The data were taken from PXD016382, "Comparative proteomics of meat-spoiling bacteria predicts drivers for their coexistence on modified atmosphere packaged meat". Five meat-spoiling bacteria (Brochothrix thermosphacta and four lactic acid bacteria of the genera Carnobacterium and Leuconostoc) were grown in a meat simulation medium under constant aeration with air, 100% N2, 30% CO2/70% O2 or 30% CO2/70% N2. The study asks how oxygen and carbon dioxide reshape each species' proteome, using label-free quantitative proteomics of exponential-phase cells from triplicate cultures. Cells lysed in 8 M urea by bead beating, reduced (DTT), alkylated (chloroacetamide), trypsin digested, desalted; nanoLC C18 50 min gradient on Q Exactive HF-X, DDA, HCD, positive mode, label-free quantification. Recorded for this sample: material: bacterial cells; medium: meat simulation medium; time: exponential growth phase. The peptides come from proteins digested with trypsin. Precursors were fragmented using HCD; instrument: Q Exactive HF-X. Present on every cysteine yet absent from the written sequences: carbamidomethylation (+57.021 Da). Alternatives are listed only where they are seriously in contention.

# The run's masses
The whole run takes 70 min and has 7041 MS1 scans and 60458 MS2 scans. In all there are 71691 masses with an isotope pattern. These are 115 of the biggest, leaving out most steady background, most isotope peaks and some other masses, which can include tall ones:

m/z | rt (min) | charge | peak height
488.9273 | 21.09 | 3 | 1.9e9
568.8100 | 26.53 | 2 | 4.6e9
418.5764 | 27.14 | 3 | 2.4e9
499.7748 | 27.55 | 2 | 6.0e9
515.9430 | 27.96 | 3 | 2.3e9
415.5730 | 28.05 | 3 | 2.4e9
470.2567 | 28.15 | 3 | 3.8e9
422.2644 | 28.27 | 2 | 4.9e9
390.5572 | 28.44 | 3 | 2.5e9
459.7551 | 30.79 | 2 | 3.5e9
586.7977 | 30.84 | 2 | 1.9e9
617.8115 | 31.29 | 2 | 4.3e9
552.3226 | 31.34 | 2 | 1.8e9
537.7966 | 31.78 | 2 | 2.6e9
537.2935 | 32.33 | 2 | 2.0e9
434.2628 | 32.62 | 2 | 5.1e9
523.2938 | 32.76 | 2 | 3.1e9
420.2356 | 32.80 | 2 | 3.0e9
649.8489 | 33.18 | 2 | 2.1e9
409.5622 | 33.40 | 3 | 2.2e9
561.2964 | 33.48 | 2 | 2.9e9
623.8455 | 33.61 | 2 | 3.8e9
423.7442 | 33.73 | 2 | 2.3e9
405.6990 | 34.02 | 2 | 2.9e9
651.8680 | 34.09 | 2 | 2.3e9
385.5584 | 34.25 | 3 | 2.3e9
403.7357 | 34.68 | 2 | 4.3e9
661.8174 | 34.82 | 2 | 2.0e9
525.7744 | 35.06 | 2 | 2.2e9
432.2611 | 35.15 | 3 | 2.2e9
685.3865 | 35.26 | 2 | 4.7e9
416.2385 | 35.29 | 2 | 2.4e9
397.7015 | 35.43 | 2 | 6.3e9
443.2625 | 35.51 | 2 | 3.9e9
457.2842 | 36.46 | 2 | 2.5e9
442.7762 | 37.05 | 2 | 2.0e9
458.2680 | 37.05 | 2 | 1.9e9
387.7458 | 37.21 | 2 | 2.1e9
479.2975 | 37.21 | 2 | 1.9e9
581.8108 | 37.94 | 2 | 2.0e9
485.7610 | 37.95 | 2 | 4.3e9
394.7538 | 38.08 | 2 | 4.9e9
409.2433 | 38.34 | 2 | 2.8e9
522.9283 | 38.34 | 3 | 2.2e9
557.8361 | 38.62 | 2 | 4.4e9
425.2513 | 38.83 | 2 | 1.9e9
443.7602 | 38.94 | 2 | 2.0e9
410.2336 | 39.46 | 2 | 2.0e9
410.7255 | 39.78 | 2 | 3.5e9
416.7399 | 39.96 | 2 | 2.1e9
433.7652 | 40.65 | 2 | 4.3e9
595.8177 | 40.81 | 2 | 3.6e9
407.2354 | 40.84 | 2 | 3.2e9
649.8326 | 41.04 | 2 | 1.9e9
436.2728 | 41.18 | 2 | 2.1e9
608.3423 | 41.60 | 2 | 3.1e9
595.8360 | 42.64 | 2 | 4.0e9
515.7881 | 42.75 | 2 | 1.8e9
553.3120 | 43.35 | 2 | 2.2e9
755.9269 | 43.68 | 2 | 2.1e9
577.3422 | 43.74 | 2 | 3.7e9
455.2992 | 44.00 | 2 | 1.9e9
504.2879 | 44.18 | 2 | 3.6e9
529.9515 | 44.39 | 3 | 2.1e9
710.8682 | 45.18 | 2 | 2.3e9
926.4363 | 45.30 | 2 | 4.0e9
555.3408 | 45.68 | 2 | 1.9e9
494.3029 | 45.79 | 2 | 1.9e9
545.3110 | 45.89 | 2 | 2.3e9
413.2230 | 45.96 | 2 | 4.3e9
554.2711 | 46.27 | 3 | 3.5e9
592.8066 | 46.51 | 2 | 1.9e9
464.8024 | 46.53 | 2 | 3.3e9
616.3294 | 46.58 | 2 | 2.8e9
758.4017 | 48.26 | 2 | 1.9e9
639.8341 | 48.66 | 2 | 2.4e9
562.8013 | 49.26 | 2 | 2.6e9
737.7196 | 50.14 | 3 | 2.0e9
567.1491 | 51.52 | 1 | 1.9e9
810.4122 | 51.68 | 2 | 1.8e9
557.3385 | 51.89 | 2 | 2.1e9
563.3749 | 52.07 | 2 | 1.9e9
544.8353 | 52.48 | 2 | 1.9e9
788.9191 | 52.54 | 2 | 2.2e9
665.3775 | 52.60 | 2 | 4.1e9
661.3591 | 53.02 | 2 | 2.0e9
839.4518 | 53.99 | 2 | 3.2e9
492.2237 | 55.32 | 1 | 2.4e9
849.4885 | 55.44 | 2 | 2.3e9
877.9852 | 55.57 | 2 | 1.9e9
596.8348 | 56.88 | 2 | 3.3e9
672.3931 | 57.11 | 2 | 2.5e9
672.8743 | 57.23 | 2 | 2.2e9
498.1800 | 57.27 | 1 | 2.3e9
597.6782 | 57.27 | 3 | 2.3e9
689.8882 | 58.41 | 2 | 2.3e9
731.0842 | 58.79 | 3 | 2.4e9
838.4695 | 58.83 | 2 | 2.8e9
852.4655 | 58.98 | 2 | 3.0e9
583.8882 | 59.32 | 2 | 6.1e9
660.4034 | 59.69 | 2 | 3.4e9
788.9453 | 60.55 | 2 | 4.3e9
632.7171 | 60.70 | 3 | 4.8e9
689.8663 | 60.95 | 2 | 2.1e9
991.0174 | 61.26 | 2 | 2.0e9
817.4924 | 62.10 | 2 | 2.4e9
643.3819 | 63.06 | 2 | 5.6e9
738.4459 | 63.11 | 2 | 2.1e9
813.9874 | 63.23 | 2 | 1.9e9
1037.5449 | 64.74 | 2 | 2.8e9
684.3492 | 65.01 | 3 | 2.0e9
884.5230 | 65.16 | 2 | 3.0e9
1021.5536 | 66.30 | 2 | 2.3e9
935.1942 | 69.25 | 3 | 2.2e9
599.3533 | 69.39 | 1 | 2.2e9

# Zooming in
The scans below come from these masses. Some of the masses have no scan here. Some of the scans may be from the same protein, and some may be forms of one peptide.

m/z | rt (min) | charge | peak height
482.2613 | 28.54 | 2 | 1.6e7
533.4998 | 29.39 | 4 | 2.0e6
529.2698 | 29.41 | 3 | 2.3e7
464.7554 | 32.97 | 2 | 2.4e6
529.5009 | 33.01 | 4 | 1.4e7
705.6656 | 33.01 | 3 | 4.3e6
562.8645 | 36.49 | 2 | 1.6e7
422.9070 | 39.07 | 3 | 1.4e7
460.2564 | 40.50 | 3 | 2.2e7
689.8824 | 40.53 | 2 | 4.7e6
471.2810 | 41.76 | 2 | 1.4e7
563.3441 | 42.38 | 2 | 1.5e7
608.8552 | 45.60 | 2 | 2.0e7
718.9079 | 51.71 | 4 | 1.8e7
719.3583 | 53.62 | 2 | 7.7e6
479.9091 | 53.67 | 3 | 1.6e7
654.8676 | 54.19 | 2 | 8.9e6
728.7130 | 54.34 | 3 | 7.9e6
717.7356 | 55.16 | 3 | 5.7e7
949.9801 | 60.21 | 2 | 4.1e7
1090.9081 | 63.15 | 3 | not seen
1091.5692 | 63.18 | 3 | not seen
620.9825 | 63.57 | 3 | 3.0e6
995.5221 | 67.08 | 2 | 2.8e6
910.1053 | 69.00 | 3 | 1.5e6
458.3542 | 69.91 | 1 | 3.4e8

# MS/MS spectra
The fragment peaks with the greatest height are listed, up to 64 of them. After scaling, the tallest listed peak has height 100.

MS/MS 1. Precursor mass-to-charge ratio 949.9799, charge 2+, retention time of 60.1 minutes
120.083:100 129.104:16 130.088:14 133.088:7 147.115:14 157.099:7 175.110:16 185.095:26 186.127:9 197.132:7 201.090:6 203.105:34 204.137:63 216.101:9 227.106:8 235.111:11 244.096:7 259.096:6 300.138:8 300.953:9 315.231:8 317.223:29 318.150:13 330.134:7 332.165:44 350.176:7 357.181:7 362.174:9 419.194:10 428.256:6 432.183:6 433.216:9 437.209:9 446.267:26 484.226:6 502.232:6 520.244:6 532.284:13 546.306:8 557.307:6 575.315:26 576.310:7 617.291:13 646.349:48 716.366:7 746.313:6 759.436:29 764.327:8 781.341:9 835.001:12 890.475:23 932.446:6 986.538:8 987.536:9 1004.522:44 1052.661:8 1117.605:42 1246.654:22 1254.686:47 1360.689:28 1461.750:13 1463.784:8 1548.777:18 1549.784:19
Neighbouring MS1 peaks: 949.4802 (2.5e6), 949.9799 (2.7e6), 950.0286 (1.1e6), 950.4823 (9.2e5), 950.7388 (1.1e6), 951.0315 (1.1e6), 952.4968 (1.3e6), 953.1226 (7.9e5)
Labelled peaks: no ion series assigned
Best hit: no peptide assigned

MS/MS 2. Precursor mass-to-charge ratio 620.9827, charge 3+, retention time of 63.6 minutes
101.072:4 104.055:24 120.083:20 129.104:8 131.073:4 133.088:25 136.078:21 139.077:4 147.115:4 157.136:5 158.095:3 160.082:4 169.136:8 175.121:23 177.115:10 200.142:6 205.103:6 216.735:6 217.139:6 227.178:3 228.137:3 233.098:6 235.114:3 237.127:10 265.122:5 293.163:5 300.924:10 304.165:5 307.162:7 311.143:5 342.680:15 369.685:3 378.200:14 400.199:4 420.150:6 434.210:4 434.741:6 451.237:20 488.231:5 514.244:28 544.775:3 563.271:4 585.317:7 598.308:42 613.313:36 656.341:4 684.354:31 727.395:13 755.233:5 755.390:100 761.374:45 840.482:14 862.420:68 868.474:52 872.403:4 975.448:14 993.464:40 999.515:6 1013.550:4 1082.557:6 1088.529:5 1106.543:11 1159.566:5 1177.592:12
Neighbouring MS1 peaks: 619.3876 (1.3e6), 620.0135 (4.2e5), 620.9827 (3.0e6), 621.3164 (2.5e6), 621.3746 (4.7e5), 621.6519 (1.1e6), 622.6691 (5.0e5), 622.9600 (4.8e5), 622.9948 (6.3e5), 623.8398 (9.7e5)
Labelled peaks: y(1)+ +R (175.121) | y(2)+ +E (304.165) | y(3)+ +F (451.237) | y(4)+ +F (598.308) | y(5)+ +Y (761.374) | y(6)+ +T (862.420) | y(7)+ +M (993.464) | y(8)+ +L (1106.543) | y(9)+ +A (1177.592) | b(3)+ +RQD (400.199) | b(4)+ +N (514.244) | b(5)+ +V (613.313) | b(5)++ (307.162) | b(6)+ +A (684.354) | b(6)++ (342.680) | b(7)+ +A (755.390) | b(7)++ (378.200) | b(8)+ +L (868.474) | b(8)++ (434.741) | b(9)+ +M (999.515) | y(1)-NH3+ (158.095) | y(3)-NH3+ (434.210) | y(7)-H2O+ (975.448) | y(7)-H2O++ (488.231) | y(8)-H2O+ (1088.529) | y(8)-H2O++ (544.775) | y(9)-H2O+ (1159.566) | b(7)-NH3++ (369.685) | b(10)-H2O+ (1082.557) | a(5)+ (585.317) | a(7)+ (727.395) | a(8)+ (840.482) | int MT-CO (205.103) | int MT (233.098) | int TY-CO (237.127) | int TY (265.122) | int YF (311.143) | immonium Q (101.072) | immonium M (104.055) | immonium F (120.083) | immonium Y (136.078)
Best hit: RQDNVAALMTYFFER
Estimated confidence: almost certain, 99%
Other possibilities: none
Source protein: DNA mismatch repair protein MutS (mutS, A0A1D2LYB1)

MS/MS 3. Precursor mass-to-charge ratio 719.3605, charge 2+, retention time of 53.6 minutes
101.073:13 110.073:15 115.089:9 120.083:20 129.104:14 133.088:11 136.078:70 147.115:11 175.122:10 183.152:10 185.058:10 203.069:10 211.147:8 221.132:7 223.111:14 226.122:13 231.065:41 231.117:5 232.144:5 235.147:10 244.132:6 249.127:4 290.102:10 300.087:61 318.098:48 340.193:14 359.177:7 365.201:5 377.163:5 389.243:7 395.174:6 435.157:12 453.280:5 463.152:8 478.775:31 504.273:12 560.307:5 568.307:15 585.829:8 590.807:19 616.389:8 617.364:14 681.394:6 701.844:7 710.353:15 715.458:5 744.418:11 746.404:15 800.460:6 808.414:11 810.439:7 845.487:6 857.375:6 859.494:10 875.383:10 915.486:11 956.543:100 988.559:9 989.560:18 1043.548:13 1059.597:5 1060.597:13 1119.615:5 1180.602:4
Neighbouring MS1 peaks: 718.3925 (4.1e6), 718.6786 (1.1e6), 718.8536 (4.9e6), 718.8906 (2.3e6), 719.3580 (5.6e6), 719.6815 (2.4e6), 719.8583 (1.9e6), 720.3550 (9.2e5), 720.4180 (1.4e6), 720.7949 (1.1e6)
Labelled peaks: y(1)+ +R (175.122) | y(6)+ (800.460) | y(7)+ +D (915.486) | y(8)+ +Q (1043.548) | y(9)+ +H (1180.602) | y(9)++ (590.807) | b(3)+ +EQH (395.174) | b(3)-H2O+ (377.163) | precursor-H2O++ (710.353) | immonium Q (101.073) | immonium H (110.073) | immonium F (120.083)
Best hit: EQHQDAFLFFR
Estimated confidence: highly likely, 90%
Other possibilities: none
Source protein: DNA mismatch repair protein MutS (mutS, A0A1D2LYB1)
Further peaks fit a co-eluting peptide: DDSYPLEIDLEK, charge 2, m/z 718.84; its peaks: y(1)+ (147.115) | b(2)+ (231.065) | b(3)+ (318.098) | y(3)+ (389.243) | y(4)+ (504.273) | y(5)+ (617.364) | y(6)+ (746.404) | y(7)+ (859.494) | y(8)+ (956.543) | y(9)+ (1119.615)

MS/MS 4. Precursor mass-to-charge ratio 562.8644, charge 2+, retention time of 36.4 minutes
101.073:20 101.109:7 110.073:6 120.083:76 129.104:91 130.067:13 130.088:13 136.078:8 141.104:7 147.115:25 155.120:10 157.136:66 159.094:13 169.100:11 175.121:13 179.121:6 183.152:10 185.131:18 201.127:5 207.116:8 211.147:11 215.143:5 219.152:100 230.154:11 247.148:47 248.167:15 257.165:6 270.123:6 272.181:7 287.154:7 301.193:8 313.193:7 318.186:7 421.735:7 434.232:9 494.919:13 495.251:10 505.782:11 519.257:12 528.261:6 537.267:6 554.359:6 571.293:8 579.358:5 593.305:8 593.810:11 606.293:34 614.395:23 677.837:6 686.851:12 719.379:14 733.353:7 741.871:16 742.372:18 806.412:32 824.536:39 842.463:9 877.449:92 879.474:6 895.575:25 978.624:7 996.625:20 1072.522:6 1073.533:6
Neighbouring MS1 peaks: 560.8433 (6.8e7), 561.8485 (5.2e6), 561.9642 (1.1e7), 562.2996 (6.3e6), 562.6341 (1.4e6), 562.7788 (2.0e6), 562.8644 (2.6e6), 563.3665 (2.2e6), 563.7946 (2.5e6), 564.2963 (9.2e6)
Labelled peaks: y(1)+ +K (147.115) | y(6)+ (614.395) | y(8)+ +PL (824.536) | y(9)+ +A (895.575) | y(10)+ +T (996.625) | b(2)+ +KT (230.154) | b(3)+ +A (301.193) | y(1)-H2O+ (129.104) | y(1)-NH3+ (130.088) | a(1)+ (101.109)
Best hit: KTAPLPTVAVK
Estimated confidence: highly likely, 90%
Other possibilities: none
Source protein: DNA mismatch repair protein MutS (mutS, A0A1D2LYB1)
Further peaks fit a co-eluting peptide: FVASLSSQER, charge 2, m/z 562.30; its peaks: y(1)+ (175.121) | b(2)+ (247.148) | b(3)+ (318.186) | y(4)+ (519.257) | y(5)+ (606.293) | y(6)+ (719.379) | y(7)+ (806.412) | y(8)+ (877.449)

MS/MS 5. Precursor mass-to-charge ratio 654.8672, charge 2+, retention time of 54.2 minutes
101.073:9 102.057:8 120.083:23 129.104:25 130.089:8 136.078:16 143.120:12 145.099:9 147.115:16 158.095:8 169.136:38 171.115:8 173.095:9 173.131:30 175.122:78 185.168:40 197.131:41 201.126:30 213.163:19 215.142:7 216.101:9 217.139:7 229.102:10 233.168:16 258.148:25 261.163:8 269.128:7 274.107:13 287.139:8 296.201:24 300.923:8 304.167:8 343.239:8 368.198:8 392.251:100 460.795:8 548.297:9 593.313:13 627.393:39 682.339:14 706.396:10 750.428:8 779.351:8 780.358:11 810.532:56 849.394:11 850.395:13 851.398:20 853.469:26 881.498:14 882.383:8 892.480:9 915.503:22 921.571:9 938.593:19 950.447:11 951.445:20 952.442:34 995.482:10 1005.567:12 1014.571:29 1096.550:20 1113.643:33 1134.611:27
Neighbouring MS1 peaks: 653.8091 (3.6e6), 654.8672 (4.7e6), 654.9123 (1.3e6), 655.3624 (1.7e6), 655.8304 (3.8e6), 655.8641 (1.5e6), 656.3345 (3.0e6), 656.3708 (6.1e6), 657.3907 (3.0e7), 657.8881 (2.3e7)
Labelled peaks: y(1)+ +R (175.122) | y(2)+ +E (304.167) | y(5)+ +PLI (627.393) | y(6)++ +R (392.251) | b(5)+ (682.339) | b(7)+ +PL (892.480) | b(8)+ +I (1005.567) | b(9)+ +E (1134.611) | y(1)-NH3+ (158.095) | y(2)-NH3+ (287.139) | y(7)-NH3+ (881.498) | immonium Q (101.073) | immonium E (102.057)
Best hit: (pyro)-QWLDRPLIER
Estimated confidence: almost certain, 99%
Other possibilities: none
Source protein: DNA mismatch repair protein MutS (mutS, A0A1D2LYB1)

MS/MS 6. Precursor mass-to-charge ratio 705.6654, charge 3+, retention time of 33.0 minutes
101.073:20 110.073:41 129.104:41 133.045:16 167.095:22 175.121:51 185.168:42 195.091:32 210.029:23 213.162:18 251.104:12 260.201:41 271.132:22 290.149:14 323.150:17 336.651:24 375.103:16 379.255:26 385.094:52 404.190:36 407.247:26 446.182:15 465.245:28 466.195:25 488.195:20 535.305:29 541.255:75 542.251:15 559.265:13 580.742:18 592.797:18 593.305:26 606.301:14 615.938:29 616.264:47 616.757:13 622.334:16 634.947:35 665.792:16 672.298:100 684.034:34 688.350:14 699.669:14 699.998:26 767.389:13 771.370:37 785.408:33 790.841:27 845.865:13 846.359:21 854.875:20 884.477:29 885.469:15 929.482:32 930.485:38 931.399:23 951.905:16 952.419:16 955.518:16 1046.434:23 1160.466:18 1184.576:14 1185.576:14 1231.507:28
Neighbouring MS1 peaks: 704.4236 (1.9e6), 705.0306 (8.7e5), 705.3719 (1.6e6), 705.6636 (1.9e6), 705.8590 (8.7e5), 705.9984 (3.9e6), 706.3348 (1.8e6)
Labelled peaks: y(1)+ +R (175.121) | y(2)+ +D (290.149) | y(3)+ +N (404.190) | y(4)+ +H (541.255) | y(4)++ (271.132) | y(5)+ +M (672.298) | y(5)++ (336.651) | y(6)+ +V (771.370) | y(7)+ +C (931.399) | y(7)++ (466.195) | y(8)+ +D (1046.434) | y(9)+ +N (1160.466) | y(9)++ (580.742) | y(10)+ +A (1231.507) | y(10)++ (616.264) | y(11)++ +V (665.792) | y(13)++ +SY (790.841) | y(14)++ +Q (854.875) | y(15)+++ +H (615.938) | y(16)++ +G (951.905) | y(16)+++ (634.947) | b(2)+ +VL (213.162) | b(4)+ +GH (407.247) | b(5)+ +Q (535.305) | b(6)+ +S (622.334) | b(7)+ +Y (785.408) | b(8)+ +V (884.477) | b(9)+ +A (955.518) | b(11)+ +ND (1184.576) | b(11)++ (592.797) | y(14)-H2O++ (845.865) | y(14)-NH3++ (846.359) | b(7)-H2O+ (767.389) | a(2)+ (185.168) | precursor-H2O+++ (699.669) | precursor-NH3+++ (699.998) | int GH-CO (167.095) | int GH (195.091) | int SY (251.104) | int GHQ (323.150) | immonium Q (101.073) | immonium H (110.073) | immonium C(cam) (133.045) | b(11)+ M+1 (1185.576)
Best hit: VLGHQSYVANDCVMHNDR
Estimated confidence: almost certain, 99%
Other possibilities: none
Source protein: DNA mismatch repair protein MutS (mutS, A0A1D2LYB1)

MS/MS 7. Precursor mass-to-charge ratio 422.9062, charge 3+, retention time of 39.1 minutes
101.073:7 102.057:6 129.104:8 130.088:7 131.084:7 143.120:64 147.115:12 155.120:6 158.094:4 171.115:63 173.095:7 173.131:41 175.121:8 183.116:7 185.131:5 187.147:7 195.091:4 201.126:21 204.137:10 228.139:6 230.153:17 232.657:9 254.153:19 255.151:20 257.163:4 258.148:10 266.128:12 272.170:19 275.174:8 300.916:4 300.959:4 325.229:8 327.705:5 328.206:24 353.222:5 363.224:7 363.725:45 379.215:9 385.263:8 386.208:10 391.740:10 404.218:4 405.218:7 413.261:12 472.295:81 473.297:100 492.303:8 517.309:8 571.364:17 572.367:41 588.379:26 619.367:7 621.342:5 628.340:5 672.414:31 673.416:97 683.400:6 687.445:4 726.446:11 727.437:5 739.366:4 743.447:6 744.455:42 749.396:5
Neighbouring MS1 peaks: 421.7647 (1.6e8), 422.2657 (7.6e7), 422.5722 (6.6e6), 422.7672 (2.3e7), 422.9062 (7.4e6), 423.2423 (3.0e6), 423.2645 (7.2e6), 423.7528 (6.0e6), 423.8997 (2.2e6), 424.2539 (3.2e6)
Labelled peaks: y(1)+ +K (147.115) | y(2)+ +Q (275.174) | y(3)+ +E (404.218) | y(4)+ +L (517.309) | b(3)+ +AGH (266.128) | b(4)+ +I (379.215) | b(5)+ +L (492.303) | b(6)+ +E (621.342) | b(7)+ +Q (749.396) | y(1)-H2O+ (129.104) | y(1)-NH3+ (130.088) | y(2)-H2O+ (257.163) | y(2)-NH3+ (258.148) | y(3)-H2O+ (386.208) | y(5)-NH3+ (628.340) | a(2)+ (101.073) | immonium E (102.057)
Best hit: AGHILEQLEQK at M+1
Estimated confidence: highly likely, 90%
Other possibilities: none
Source protein: DNA mismatch repair protein MutS (mutS, A0A1D2LYB1)

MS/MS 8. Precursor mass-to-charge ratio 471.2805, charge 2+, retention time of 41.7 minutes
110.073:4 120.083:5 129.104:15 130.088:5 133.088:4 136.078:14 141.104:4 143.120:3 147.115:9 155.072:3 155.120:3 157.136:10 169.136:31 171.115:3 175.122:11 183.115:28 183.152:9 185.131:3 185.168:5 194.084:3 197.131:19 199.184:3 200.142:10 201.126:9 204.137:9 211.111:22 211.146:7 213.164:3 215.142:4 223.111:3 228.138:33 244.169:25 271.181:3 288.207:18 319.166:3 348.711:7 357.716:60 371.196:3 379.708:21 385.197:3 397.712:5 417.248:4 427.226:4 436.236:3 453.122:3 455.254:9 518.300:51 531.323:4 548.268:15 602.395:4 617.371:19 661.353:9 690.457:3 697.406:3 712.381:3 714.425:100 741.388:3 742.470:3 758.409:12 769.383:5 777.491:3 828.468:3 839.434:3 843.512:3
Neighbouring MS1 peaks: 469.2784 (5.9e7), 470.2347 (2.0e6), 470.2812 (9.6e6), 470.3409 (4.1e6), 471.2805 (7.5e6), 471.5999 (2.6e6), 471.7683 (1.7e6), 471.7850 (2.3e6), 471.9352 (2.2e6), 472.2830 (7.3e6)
Labelled peaks: y(1)+ +R (175.122) | y(2)+ +L (288.207) | y(3)+ +E (417.248) | y(4)+ +T (518.300) | y(5)+ +V (617.371) | y(6)+ +P (714.425) | y(6)++ (357.716) | y(7)+ +N (828.468) | b(2)+ +LN (228.138) | y(2)-NH3+ (271.181) | y(6)-H2O++ (348.711) | b(2)-NH3+ (211.111) | a(2)+ (200.142) | int PV-CO (169.136) | int VT-H2O (183.115) | int PV (197.131) | int VT (201.126) | int PVTE (427.226)
Best hit: LNPVTELR
Estimated confidence: almost certain, 99%
Other possibilities: none
Source protein: DNA mismatch repair protein MutS (mutS, A0A1D2LYB1)

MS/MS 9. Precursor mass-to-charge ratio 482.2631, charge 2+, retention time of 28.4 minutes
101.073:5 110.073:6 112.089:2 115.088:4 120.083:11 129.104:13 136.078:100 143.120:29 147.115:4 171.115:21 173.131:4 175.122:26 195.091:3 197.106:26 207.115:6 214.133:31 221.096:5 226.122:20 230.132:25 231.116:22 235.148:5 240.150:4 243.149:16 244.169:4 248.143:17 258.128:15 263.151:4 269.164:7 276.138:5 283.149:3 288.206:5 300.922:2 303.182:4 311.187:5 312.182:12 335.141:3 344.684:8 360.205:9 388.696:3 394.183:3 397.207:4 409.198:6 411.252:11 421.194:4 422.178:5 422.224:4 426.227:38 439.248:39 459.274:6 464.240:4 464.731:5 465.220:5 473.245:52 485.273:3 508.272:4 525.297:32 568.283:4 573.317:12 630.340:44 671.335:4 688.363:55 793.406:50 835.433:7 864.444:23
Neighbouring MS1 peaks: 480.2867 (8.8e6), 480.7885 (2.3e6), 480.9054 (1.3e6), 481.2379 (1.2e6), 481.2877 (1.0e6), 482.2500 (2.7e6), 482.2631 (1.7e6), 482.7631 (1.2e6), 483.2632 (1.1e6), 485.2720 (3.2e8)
Labelled peaks: y(1)+ +R (175.122) | y(3)+ +NA (360.205) | y(4)+ +V (459.274) | y(5)+ +N (573.317) | y(6)+ +G (630.340) | y(7)+ +Y (793.406) | y(7)++ (397.207) | y(8)+ +A (864.444) | b(2)+ +VA (171.115) | y(7)-NH3++ (388.696) | a(2)+ (143.120) | int YG (221.096) | int YGN (335.141) | immonium R-NH3 (112.089) | immonium Y (136.078)
Best hit: VAYGNVNAR
Estimated confidence: almost certain, 99%
Other possibilities: none
Source protein: DNA mismatch repair protein MutS (mutS, A0A1D2LYB1)

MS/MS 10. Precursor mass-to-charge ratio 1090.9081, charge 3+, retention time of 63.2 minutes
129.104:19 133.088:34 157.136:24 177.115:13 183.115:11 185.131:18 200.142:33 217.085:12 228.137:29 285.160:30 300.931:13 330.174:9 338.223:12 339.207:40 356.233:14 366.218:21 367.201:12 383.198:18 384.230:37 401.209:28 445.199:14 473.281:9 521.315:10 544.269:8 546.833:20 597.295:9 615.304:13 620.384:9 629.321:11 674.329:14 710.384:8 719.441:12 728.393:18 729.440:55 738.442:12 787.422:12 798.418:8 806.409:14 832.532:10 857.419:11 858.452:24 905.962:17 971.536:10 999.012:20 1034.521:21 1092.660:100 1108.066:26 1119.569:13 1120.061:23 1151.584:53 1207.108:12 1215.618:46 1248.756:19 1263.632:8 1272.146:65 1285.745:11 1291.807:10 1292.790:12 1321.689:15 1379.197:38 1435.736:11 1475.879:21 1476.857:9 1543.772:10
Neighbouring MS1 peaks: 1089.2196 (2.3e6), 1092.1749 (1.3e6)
Labelled peaks: y(15)++ (905.962) | y(17)++ +SV (999.012) | y(18)++ +A (1034.521) | y(19)++ +F (1108.066) | y(20)++ +S (1151.584) | y(21)++ +Q (1215.618) | y(22)++ +L (1272.146) | y(23)++ +V (1321.689) | y(24)++ +D (1379.197) | y(25)++ +I (1435.736) | y(27)++ +SE (1543.772) | b(2)+ +AI (185.131) | b(4)+ +SE (401.209) | b(6)+ +ID (629.321) | b(7)+ +V (728.393) | y(21)-NH3++ (1207.108) | y(22)-NH3++ (1263.632) | b(4)-H2O+ (383.198) | b(7)-H2O+ (710.384) | a(2)+ (157.136) | int ISE (330.174) | int SEID (445.199)
Best hit: AISEIDVLQSFASVSESQQFTRPIFSNNR
Estimated confidence: highly likely, 90%
Other possibilities: none
Source protein: DNA mismatch repair protein MutS (mutS, A0A1D2LYB1)

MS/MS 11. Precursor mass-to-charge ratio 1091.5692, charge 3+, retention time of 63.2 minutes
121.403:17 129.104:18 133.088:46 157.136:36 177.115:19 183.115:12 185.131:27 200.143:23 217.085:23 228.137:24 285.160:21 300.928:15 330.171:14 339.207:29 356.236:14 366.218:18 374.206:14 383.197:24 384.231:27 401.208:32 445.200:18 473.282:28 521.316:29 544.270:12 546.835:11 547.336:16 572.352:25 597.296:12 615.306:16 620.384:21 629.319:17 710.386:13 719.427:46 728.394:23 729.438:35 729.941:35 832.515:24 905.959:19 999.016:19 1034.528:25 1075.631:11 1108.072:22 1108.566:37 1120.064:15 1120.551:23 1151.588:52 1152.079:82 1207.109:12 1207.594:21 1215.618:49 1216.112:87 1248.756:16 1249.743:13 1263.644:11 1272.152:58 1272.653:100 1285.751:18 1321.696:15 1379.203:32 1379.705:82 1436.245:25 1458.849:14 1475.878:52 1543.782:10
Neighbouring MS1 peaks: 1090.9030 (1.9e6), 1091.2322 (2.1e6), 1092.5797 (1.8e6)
Labelled peaks: y(15)++ (905.959) | y(17)++ +SV (999.016) | y(18)++ +A (1034.528) | y(19)++ +F (1108.072) | y(20)++ +S (1151.588) | y(21)++ +Q (1215.618) | y(22)++ +L (1272.152) | y(23)++ +V (1321.696) | y(24)++ +D (1379.203) | y(27)++ +SEI (1543.782) | b(2)+ +AI (185.131) | b(4)+ +SE (401.208) | b(6)+ +ID (629.319) | b(7)+ +V (728.394) | y(22)-NH3++ (1263.644) | b(4)-H2O+ (383.197) | b(7)-H2O+ (710.386) | a(2)+ (157.136) | int ISE (330.171) | int SEID (445.200) | y(19)++ M+1 (1108.566) | y(21)++ M+1 (1216.112) | y(22)++ M+1 (1272.653) | y(24)++ M+1 (1379.705)
Best hit: AISEIDVLQSFASVSESQQFTRPIFSNNR at M+2
Estimated confidence: highly likely, 90%
Other possibilities: none
Source protein: DNA mismatch repair protein MutS (mutS, A0A1D2LYB1)

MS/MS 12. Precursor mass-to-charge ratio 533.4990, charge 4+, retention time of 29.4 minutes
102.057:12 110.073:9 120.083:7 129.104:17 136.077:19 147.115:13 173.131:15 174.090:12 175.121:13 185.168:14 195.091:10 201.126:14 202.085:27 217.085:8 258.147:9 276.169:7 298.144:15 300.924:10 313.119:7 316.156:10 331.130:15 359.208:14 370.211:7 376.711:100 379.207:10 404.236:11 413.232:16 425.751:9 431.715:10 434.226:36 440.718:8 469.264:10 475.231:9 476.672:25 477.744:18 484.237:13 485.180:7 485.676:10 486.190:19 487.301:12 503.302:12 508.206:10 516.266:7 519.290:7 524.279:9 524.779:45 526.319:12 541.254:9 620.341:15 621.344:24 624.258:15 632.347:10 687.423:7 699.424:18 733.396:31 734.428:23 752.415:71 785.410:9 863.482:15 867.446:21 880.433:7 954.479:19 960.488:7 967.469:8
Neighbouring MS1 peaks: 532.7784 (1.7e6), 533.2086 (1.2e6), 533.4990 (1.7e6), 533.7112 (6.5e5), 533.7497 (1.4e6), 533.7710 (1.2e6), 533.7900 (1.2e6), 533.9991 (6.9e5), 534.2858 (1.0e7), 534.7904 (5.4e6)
Relative to scan 6, this peptide measures about 15.99 Da heavier. Shared peaks include scan 6's b(7)+, y(1)+ and y(4)+. Moved by the same mass, divided by the ion's charge: that scan's y(10)++ to 624.258.
Labelled peaks: y(1)+ +R (175.121) | y(4)+ +HND (541.254) | y(10)++ (624.258) | b(7)+ (785.410) | b(8)-NH3+ (867.446) | b(8)-NH3++ (434.226) | a(2)+ (185.168) | immonium H (110.073) | immonium Y (136.077)
Best hit: VLGHQSYVANDCVM(ox)HNDR
Estimated confidence: about even, 60%
Other possibilities: something unlisted - about even, 40%
Source protein: DNA mismatch repair protein MutS (mutS, A0A1D2LYB1), if the peptide is right

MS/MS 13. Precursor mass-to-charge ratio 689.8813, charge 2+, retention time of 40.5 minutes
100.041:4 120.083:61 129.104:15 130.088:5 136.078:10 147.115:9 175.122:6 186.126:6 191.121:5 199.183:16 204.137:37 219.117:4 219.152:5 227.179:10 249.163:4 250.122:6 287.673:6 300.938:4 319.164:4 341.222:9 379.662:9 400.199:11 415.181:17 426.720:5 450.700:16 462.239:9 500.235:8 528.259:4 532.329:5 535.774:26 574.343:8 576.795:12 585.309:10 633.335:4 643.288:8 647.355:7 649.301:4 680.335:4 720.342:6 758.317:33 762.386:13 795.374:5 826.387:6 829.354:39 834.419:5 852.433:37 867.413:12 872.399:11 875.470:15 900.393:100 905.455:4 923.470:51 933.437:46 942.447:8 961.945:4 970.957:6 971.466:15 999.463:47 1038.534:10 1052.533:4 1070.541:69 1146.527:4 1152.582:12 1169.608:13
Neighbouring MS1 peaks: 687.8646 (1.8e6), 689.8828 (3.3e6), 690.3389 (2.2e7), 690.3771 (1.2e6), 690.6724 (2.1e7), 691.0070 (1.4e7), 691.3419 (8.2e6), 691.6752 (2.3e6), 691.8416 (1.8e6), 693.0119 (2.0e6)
Labelled peaks: y(1)+ +R (175.122) | y(4)+ +TQK (532.329) | y(5)+ +D (647.355) | y(6)+ +D (762.386) | y(7)+ +L (875.470) | y(8)+ +Y (1038.534) | y(9)+ +N (1152.582) | y(9)++ (576.795) | y(10)++ +L (633.335) | b(2)+ +LL (227.179) | b(3)+ +N (341.222) | a(2)+ (199.183) | immonium Y (136.078)
Best hit: LLNYLDDTQKR
Estimated confidence: highly likely, 90%
Other possibilities: none
Source protein: DNA mismatch repair protein MutS (mutS, A0A1D2LYB1)
Further peaks fit a co-eluting peptide: RQDQDDAAVFAYDRVDGK, charge 3, m/z 690.34; its peaks: y(1)+ (147.115) | y(2)+ (204.137) | y(3)+ (319.164) | b(3)+ (400.199) | b(4)+ (528.259) | y(5)+ (574.343) | b(5)+ (643.288) | b(6)+ (758.317) | b(7)+ (829.354) | y(7)+ (852.433) | b(8)+ (900.393) | y(8)+ (923.470) | b(9)+ (999.463) | y(9)+ (1070.541) | b(10)+ (1146.527) | y(10)+ (1169.608)

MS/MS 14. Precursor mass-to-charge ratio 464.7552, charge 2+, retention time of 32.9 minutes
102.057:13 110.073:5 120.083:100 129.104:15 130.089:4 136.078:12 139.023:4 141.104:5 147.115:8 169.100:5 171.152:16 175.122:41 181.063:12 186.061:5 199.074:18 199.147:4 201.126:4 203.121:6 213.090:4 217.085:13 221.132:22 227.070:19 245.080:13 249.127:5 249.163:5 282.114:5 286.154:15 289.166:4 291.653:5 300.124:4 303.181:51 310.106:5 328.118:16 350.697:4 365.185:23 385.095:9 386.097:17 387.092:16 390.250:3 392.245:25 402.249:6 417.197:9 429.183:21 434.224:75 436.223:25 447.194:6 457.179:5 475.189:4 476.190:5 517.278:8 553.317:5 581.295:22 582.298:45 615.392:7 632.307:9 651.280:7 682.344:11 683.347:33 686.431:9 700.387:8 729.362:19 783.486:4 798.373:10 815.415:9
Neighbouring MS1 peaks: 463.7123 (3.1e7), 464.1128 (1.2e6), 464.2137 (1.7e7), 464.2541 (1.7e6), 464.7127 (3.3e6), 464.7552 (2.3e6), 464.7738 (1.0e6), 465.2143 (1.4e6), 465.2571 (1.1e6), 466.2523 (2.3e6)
Labelled peaks: y(1)+ +R (175.122) | y(3)+ +SK (390.250) | y(4)+ +Y (553.317) | y(5)+ +F (700.387) | y(5)++ (350.697) | y(6)+ +D (815.415) | a(2)+ (201.126) | immonium F (120.083) | immonium Y (136.078)
Best hit: IDFYSKR
Estimated confidence: more likely than not, 75%
Other possibilities: something unlisted - less likely, 25%
Source protein: DNA mismatch repair protein MutS (mutS, A0A1D2LYB1), if the peptide is right

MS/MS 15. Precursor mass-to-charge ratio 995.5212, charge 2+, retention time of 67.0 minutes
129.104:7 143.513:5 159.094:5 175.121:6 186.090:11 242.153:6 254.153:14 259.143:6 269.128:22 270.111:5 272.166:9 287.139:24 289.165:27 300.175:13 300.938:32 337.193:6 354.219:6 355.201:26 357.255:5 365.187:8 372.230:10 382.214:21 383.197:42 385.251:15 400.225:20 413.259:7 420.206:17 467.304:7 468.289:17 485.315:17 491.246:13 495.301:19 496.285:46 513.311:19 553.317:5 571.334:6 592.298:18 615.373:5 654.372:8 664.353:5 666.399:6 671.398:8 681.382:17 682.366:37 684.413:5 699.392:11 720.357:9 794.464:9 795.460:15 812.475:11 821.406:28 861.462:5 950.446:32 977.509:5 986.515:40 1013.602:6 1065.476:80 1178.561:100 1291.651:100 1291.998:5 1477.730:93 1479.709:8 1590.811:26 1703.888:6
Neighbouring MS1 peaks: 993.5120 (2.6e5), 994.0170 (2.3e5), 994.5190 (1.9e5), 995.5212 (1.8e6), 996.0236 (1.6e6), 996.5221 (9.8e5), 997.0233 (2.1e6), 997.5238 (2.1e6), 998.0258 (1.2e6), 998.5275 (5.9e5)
Labelled peaks: y(1)+ +R (175.121) | y(3)+ +GG (289.165) | y(4)+ +M (420.206) | y(5)+ +A (491.246) | y(6)+ +T (592.298) | y(7)+ +Q (720.357) | y(8)+ +T (821.406) | y(9)+ +E (950.446) | y(10)+ +D (1065.476) | y(11)+ +L (1178.561) | y(12)+ +L (1291.651) | y(13)+ +W (1477.730) | y(14)+ +L (1590.811) | y(15)+ +L (1703.888) | b(2)+ +QG (186.090) | b(3)+ +T (287.139) | b(4)+ +L (400.225) | b(5)+ +L (513.311) | b(6)+ +W (699.392) | b(7)+ +L (812.475) | b(3)-H2O+ (269.128) | b(3)-NH3+ (270.111) | b(4)-H2O+ (382.214) | b(4)-NH3+ (383.197) | b(5)-H2O+ (495.301) | b(5)-NH3+ (496.285) | b(6)-H2O+ (681.382) | b(6)-NH3+ (682.366) | b(7)-H2O+ (794.464) | b(7)-NH3+ (795.460) | a(3)+ (259.143) | a(4)+ (372.230) | a(5)+ (485.315) | a(6)+ (671.398) | precursor-H2O++ (986.515) | int GTL-H2O (254.153) | int GTL (272.166) | int LW (300.175) | int GTLL (385.251) | int LLW (413.259) | immonium W (159.094)
Best hit: QGTLLWLLDETQTAMGGR
Estimated confidence: almost certain, 99%
Other possibilities: none
Source protein: DNA mismatch repair protein MutS (mutS, A0A1D2LYB1)

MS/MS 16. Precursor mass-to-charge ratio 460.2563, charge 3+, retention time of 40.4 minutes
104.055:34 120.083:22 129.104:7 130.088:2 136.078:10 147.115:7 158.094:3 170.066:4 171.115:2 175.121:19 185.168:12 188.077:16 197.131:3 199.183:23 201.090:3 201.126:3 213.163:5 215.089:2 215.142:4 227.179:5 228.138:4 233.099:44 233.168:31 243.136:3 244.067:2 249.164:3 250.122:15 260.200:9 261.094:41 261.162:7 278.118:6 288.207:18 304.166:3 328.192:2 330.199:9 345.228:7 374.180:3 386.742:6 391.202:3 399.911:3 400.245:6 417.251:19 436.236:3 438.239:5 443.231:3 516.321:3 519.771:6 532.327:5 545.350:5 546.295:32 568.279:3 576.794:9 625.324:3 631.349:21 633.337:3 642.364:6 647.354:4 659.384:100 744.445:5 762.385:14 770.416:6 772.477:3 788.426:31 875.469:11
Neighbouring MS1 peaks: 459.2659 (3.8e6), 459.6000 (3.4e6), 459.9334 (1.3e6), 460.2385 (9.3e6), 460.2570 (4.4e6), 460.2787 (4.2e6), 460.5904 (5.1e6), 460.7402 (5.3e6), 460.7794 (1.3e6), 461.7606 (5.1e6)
Same neutral mass as scan 13, in a different charge state and at about the same time. The peaks in common include scan 13's b(2)+, y(1)+, y(4)+, y(5)+, y(6)+, y(7)+, y(9)++ and y(10)++.
Labelled peaks: y(1)+ +R (175.121) | y(4)+ +TQK (532.327) | y(5)+ +D (647.354) | y(6)+ +D (762.385) | y(7)+ +L (875.469) | y(7)++ (438.239) | y(8)++ +Y (519.771) | y(9)++ +N (576.794) | y(10)++ +L (633.337) | b(2)+ +LL (227.179) | y(1)-NH3+ (158.094) | y(9)-NH3++ (568.279) | a(2)+ (199.183) | immonium Y (136.078)
Best hit: LLNYLDDTQKR
Estimated confidence: almost certain, 99%
Other possibilities: none
Source protein: DNA mismatch repair protein MutS (mutS, A0A1D2LYB1)

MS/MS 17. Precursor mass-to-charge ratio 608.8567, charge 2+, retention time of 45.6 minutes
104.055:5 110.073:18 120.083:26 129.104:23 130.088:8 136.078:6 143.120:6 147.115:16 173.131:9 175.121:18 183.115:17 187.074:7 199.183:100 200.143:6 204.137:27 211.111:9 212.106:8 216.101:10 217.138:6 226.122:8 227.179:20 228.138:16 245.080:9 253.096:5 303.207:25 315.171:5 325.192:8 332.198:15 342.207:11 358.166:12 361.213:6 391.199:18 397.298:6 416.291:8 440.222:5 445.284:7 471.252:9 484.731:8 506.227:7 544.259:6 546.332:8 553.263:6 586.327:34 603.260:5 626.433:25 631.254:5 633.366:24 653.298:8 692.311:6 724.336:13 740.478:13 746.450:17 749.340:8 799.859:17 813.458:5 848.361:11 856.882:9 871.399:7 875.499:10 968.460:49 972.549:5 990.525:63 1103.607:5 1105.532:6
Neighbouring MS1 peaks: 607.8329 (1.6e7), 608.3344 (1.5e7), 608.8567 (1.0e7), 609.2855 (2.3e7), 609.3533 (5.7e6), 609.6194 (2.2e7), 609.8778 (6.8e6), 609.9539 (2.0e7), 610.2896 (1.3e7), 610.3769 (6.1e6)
Labelled peaks: y(1)+ +K (147.115) | y(3)+ +NA (332.198) | y(4)+ +I (445.284) | y(5)+ +T (546.332) | y(6)+ +S (633.366) | y(7)+ +L (746.450) | y(8)+ +E (875.499) | y(9)+ +D (990.525) | y(10)+ +I (1103.607) | b(2)+ +LI (227.179) | b(3)+ +D (342.207) | b(4)+ +E (471.252) | y(1)-H2O+ (129.104) | y(1)-NH3+ (130.088) | y(2)-H2O+ (200.143) | y(3)-NH3+ (315.171) | a(2)+ (199.183) | int IDE (358.166)
Best hit: LIDELSTINAK
Estimated confidence: highly likely, 90%
Other possibilities: none
Source protein: DNA mismatch repair protein MutS (mutS, A0A1D2LYB1)

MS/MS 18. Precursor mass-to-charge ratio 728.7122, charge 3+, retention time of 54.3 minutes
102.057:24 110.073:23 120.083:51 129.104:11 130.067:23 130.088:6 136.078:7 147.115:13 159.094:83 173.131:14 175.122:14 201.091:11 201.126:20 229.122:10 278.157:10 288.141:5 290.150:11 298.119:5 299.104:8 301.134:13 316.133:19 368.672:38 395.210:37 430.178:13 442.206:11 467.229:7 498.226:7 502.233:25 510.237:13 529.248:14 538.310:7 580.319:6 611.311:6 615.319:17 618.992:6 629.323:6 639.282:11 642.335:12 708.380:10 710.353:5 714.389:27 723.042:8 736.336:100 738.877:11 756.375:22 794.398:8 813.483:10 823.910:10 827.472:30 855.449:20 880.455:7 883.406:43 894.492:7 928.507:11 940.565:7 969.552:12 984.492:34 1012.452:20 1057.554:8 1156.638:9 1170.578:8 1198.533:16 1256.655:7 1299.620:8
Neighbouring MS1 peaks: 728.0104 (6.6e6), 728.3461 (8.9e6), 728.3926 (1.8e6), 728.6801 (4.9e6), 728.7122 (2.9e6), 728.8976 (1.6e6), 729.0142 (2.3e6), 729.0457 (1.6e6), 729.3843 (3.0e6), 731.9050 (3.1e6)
Labelled peaks: y(1)+ +K (147.115) | y(2)+ +M (278.157) | y(4)+ +LF (538.310) | y(7)+ +ELN (894.492) | y(8)+ +Y (1057.554) | y(12)++ (738.877) | y(15)+++ +HLQ (618.992) | b(2)+ +DL (229.122) | b(4)+ +TH (467.229) | b(5)+ +L (580.319) | b(6)+ +Q (708.380) | b(12)++ (710.353) | b(14)++ +LN (823.910) | b(15)++ +L (880.455) | y(1)-H2O+ (129.104) | y(1)-NH3+ (130.088) | y(13)-NH3++ (794.398) | a(2)+ (201.126) | precursor-NH3+++ (723.042) | immonium E (102.057) | immonium H (110.073) | immonium F (120.083) | immonium Y (136.078)
Best hit: DLTHLQPANHYELNLFMK
Estimated confidence: almost certain, 99%
Other possibilities: none
Source protein: DNA mismatch repair protein MutS (mutS, A0A1D2LYB1)
Further peaks fit a co-eluting peptide: YHEVLNVEWEFPEDGYR, charge 3, m/z 728.01; its peaks: y(1)+ (175.122) | b(2)+ (301.134) | y(3)+ (395.210) | b(3)+ (430.178) | y(4)+ (510.237) | b(4)+ (529.248) | y(5)+ (639.282) | b(5)+ (642.335) | y(6)+ (736.336) | b(6)+ (756.375) | b(7)+ (855.449) | y(7)+ (883.406) | b(8)+ (984.492) | y(8)+ (1012.452) | b(9)+ (1170.578) | y(9)+ (1198.533) | b(10)+ (1299.620)

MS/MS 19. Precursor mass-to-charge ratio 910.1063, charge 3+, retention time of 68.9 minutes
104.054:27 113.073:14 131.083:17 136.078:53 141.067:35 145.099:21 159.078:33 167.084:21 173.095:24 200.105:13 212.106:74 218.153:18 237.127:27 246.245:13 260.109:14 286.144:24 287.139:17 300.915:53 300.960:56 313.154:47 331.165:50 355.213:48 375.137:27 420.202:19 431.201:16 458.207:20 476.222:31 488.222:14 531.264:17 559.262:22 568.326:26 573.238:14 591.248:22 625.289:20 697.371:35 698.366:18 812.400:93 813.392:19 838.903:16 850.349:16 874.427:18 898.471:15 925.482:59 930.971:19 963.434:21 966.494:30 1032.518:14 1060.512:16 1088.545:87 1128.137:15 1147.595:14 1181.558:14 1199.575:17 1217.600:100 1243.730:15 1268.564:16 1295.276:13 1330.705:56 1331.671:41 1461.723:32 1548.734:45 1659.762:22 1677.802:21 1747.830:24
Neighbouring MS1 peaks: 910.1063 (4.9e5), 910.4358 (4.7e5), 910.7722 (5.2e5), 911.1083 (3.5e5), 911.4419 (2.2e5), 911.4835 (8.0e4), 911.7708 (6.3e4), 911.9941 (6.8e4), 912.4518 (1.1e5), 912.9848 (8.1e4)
Labelled peaks: y(2)+ +AK (218.153) | y(3)+ +H (355.213) | y(5)+ +NV (568.326) | y(6)+ +E (697.371) | y(7)+ +D (812.400) | y(8)+ +I (925.482) | y(9)+ +Y (1088.545) | y(10)+ +E (1217.600) | y(12)+ +MI (1461.723) | y(13)+ +S (1548.734) | y(14)++ +Q (838.903) | y(15)+ +A (1747.830) | y(15)++ (874.427) | y(16)++ +L (930.971) | y(17)++ +A (966.494) | y(19)++ +GM (1060.512) | y(21)++ +YD (1199.575) | b(2)+ +GT (159.078) | b(4)+ +AT (331.165) | b(2)-H2O+ (141.067) | b(3)-H2O+ (212.106) | b(4)-H2O+ (313.154) | b(5)-H2O+ (476.222) | b(6)-H2O+ (591.248) | b(9)-H2O+ (850.349) | b(10)-H2O+ (963.434) | a(2)+ (131.083) | int TA-CO (145.099) | int TA (173.095) | int AQ (200.105) | int GMA (260.109) | int AQS (287.139) | int DGMA (375.137) | immonium M (104.054) | immonium Y (136.078)
Best hit: GTATYDGMALAQSMIEYIDENVHAK
Estimated confidence: almost certain, 99%
Other possibilities: none
Source protein: DNA mismatch repair protein MutS (mutS, A0A1D2LYB1)

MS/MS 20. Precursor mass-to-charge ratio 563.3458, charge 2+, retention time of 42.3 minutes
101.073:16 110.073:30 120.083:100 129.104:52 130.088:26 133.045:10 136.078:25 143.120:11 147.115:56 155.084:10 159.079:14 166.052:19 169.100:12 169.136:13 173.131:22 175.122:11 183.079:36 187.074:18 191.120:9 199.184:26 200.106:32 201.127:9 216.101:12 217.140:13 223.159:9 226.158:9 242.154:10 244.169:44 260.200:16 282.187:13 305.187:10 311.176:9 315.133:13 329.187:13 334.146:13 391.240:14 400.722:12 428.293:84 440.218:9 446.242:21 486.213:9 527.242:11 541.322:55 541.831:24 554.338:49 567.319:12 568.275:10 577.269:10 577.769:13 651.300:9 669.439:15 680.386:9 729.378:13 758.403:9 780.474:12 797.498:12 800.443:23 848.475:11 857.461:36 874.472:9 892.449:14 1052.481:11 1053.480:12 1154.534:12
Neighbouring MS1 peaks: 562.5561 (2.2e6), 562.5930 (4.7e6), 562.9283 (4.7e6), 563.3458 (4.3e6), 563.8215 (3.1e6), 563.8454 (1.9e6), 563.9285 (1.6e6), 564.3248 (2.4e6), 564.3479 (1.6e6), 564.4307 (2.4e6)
Labelled peaks: y(1)+ +K (147.115) | y(2)+ +I (260.200) | y(4)+ +PA (428.293) | y(6)+ +QI (669.439) | y(7)+ +Q (797.498) | b(2)+ +QS (216.101) | b(3)+ +L (329.187) | y(1)-H2O+ (129.104) | y(1)-NH3+ (130.088) | y(7)-NH3+ (780.474) | b(3)-H2O+ (311.176) | b(4)-NH3+ (440.218) | b(5)-NH3+ (568.275) | b(6)-H2O+ (680.386) | b(8)-H2O+ (848.475) | a(1)+ (101.073) | precursor-H2O++ (554.338) | int IPA (282.187)
Best hit: QSLQQIPAIK
Estimated confidence: almost certain, 99%
Other possibilities: none
Source protein: DNA mismatch repair protein MutS (mutS, A0A1D2LYB1)
Further peaks fit a co-eluting peptide: AQDAFTCYSNHFPK, charge 3, m/z 562.59; its peaks: b(2)+ (200.106) | y(2)+ (244.169) | b(3)+ (315.133) | y(3)+ (391.240) | y(6)+ (729.378) | y(7)+ (892.449) | y(8)+ (1052.481)

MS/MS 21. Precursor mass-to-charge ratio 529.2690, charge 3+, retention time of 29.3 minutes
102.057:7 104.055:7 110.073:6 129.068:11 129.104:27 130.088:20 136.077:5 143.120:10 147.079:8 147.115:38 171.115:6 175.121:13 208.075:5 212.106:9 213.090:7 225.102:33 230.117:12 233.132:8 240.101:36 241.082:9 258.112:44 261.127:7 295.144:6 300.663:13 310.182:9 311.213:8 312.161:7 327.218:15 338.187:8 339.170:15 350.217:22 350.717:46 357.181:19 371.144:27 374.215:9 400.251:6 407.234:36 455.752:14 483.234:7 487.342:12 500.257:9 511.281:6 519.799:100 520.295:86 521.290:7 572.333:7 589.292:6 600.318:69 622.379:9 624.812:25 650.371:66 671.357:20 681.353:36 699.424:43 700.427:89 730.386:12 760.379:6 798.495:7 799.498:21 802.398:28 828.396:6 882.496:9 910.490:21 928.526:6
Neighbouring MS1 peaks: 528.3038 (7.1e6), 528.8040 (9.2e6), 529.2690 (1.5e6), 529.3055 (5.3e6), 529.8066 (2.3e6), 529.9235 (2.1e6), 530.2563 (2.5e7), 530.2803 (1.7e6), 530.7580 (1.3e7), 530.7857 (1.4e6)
Labelled peaks: y(1)+ +R (175.121) | y(9)++ (589.292) | y(10)++ +A (624.812) | y(11)++ +L (681.353) | y(12)+++ +H (500.257) | b(2)+ +SH (225.102) | b(3)+ +L (338.187) | immonium E (102.057) | immonium H (110.073) | immonium Y (136.077)
Best hit: SHLANVPEDRYER
Estimated confidence: more likely than not, 80%
Other possibilities: something unlisted - less likely, 20%
Source protein: DNA mismatch repair protein MutS (mutS, A0A1D2LYB1), if the peptide is right
Further peaks fit a co-eluting peptide: AVRPPEPYK, charge 2, m/z 528.80; its peaks: y(1)+ (147.115) | b(2)+ (171.115) | y(2)+ (310.182) | b(3)+ (327.218) | y(3)+ (407.234) | b(6)+ (650.371) | y(6)+ (730.386) | b(8)+ (910.490)

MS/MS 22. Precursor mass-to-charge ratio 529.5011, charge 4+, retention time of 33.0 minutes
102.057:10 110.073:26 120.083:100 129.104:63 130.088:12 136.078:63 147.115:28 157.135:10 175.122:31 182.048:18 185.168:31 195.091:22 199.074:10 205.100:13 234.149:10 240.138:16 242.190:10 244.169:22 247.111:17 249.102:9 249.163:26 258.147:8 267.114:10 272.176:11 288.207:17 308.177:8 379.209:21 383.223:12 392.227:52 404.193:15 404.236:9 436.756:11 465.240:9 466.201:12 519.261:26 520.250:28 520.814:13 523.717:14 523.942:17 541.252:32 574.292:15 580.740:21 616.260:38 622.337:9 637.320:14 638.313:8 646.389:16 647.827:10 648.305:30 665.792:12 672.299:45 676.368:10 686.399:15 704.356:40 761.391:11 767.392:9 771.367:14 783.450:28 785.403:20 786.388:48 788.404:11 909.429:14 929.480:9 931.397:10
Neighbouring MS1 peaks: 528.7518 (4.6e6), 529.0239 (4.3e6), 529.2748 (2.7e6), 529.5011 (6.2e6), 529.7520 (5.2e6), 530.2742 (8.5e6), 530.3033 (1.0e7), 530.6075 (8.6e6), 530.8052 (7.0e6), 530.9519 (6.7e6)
The same neutral mass as scan 6, at another charge and at about the same time. The peaks in common include that scan's y(4)+, y(5)+, y(6)+, y(7)+, y(7)++, y(9)++, y(10)++ and y(11)++.
Labelled peaks: y(1)+ +R (175.122) | y(3)+ +ND (404.193) | y(4)+ +H (541.252) | y(5)+ +M (672.299) | y(6)+ +V (771.367) | y(7)+ +C (931.397) | y(7)++ (466.201) | y(8)++ +D (523.717) | y(9)++ +N (580.740) | y(10)++ +A (616.260) | y(11)++ +V (665.792) | b(6)+ (622.337) | b(7)+ +Y (785.403) | b(7)-H2O+ (767.392) | a(2)+ (185.168) | a(3)+ (242.190) | int LGH (308.177) | immonium H (110.073) | immonium Y (136.078)
Best hit: VLGHQSYVANDCVMHNDR
Estimated confidence: almost certain, 99%
Other possibilities: none
Source protein: DNA mismatch repair protein MutS (mutS, A0A1D2LYB1)

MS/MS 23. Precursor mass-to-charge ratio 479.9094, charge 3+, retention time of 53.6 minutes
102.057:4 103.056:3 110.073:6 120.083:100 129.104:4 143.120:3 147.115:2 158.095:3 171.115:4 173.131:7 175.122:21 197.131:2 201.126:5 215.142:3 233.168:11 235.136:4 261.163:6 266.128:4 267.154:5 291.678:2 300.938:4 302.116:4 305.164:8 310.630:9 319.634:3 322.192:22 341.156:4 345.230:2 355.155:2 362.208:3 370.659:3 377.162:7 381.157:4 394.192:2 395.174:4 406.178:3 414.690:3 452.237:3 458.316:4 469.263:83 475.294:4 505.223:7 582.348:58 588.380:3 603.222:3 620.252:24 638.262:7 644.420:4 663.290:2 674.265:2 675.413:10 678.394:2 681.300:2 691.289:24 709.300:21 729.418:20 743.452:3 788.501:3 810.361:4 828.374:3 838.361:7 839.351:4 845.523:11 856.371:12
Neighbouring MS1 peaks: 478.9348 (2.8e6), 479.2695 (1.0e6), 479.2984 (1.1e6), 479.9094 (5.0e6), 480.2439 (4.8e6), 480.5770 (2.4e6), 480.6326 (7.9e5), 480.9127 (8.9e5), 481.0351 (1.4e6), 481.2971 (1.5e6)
Labelled peaks: y(1)+ +R (175.122) | y(2)+ +F (322.192) | y(3)+ +F (469.263) | y(3)++ (235.136) | y(4)+ +L (582.348) | y(4)++ (291.678) | y(5)+ +F (729.418) | b(3)+ +EQH (395.174) | b(5)+ +QD (638.262) | b(5)++ (319.634) | b(6)+ +A (709.300) | b(6)++ (355.155) | b(7)+ +F (856.371) | y(1)-NH3+ (158.095) | y(2)-NH3+ (305.164) | y(3)-NH3+ (452.237) | b(3)-H2O+ (377.162) | b(4)-H2O+ (505.223) | b(5)-H2O+ (620.252) | b(5)-H2O++ (310.630) | b(6)-H2O+ (691.289) | b(7)-H2O+ (838.361) | b(7)-NH3+ (839.351) | a(1)+ (102.057) | a(6)+ (681.300) | a(7)+ (828.374) | int FL-CO (233.168) | int FL (261.163) | int QH (266.128) | int HQD (381.157) | int QHQ (394.192) | immonium H (110.073) | immonium F (120.083)
Best hit: EQHQDAFLFFR
Estimated confidence: almost certain, 99%
Other possibilities: none
Source protein: DNA mismatch repair protein MutS (mutS, A0A1D2LYB1)
Further peaks fit a co-eluting peptide: LGISLLGTGK, charge 2, m/z 479.81; its peaks: y(1)+ (147.115) | b(2)+ (171.115) | y(4)+ (362.208) | y(5)+ (475.294) | y(6)+ (588.380) | y(7)+ (675.413) | y(8)+ (788.501) | y(9)+ (845.523)

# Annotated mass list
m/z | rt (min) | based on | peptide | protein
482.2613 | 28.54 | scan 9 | VAYGNVNAR | mutS
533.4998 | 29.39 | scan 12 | VLGHQSYVANDCVM(ox)HNDR (uncertain) | mutS, if the peptide is right
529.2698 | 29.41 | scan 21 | SHLANVPEDRYER (uncertain) | mutS, if the peptide is right
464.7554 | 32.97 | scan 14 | IDFYSKR (uncertain) | mutS, if the peptide is right
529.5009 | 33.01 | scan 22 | VLGHQSYVANDCVMHNDR | mutS
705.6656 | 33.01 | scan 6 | VLGHQSYVANDCVMHNDR | mutS
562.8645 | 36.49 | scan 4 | KTAPLPTVAVK | mutS
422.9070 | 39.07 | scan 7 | AGHILEQLEQK at M+1 | mutS
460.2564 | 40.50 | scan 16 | LLNYLDDTQKR | mutS
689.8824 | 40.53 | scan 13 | LLNYLDDTQKR | mutS
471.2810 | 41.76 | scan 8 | LNPVTELR | mutS
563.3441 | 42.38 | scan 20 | QSLQQIPAIK | mutS
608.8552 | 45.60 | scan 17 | LIDELSTINAK | mutS
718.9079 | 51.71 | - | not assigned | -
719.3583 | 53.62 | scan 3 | EQHQDAFLFFR | mutS
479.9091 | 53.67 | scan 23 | EQHQDAFLFFR | mutS
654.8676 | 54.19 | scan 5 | (pyro)-QWLDRPLIER | mutS
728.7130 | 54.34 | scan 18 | DLTHLQPANHYELNLFMK | mutS
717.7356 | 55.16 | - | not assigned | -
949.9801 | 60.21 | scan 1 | not assigned | -
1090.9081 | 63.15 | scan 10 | AISEIDVLQSFASVSESQQFTRPIFSNNR | mutS
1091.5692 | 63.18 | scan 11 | AISEIDVLQSFASVSESQQFTRPIFSNNR at M+2 | mutS
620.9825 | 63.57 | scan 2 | RQDNVAALMTYFFER | mutS
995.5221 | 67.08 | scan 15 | QGTLLWLLDETQTAMGGR | mutS
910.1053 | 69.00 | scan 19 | GTATYDGMALAQSMIEYIDENVHAK | mutS
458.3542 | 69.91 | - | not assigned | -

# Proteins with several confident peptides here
- Scans 2, 3, 4, 5, 6, 7, 8, 9, 10, 11, 13, 15, 16, 17, 18, 19, 20, 22 and 23: 15 peptides of DNA mismatch repair protein MutS (mutS, A0A1D2LYB1). These scans cover residues 15-25, 161-171, 226-254, 275-292, 296-305, 311-325, 345-353, 360-369, 387-394, 539-567, 582-599, 690-714, 781-791 and 803-813 of its 882 residues. Scans 12, 14 and 21 may belong here too.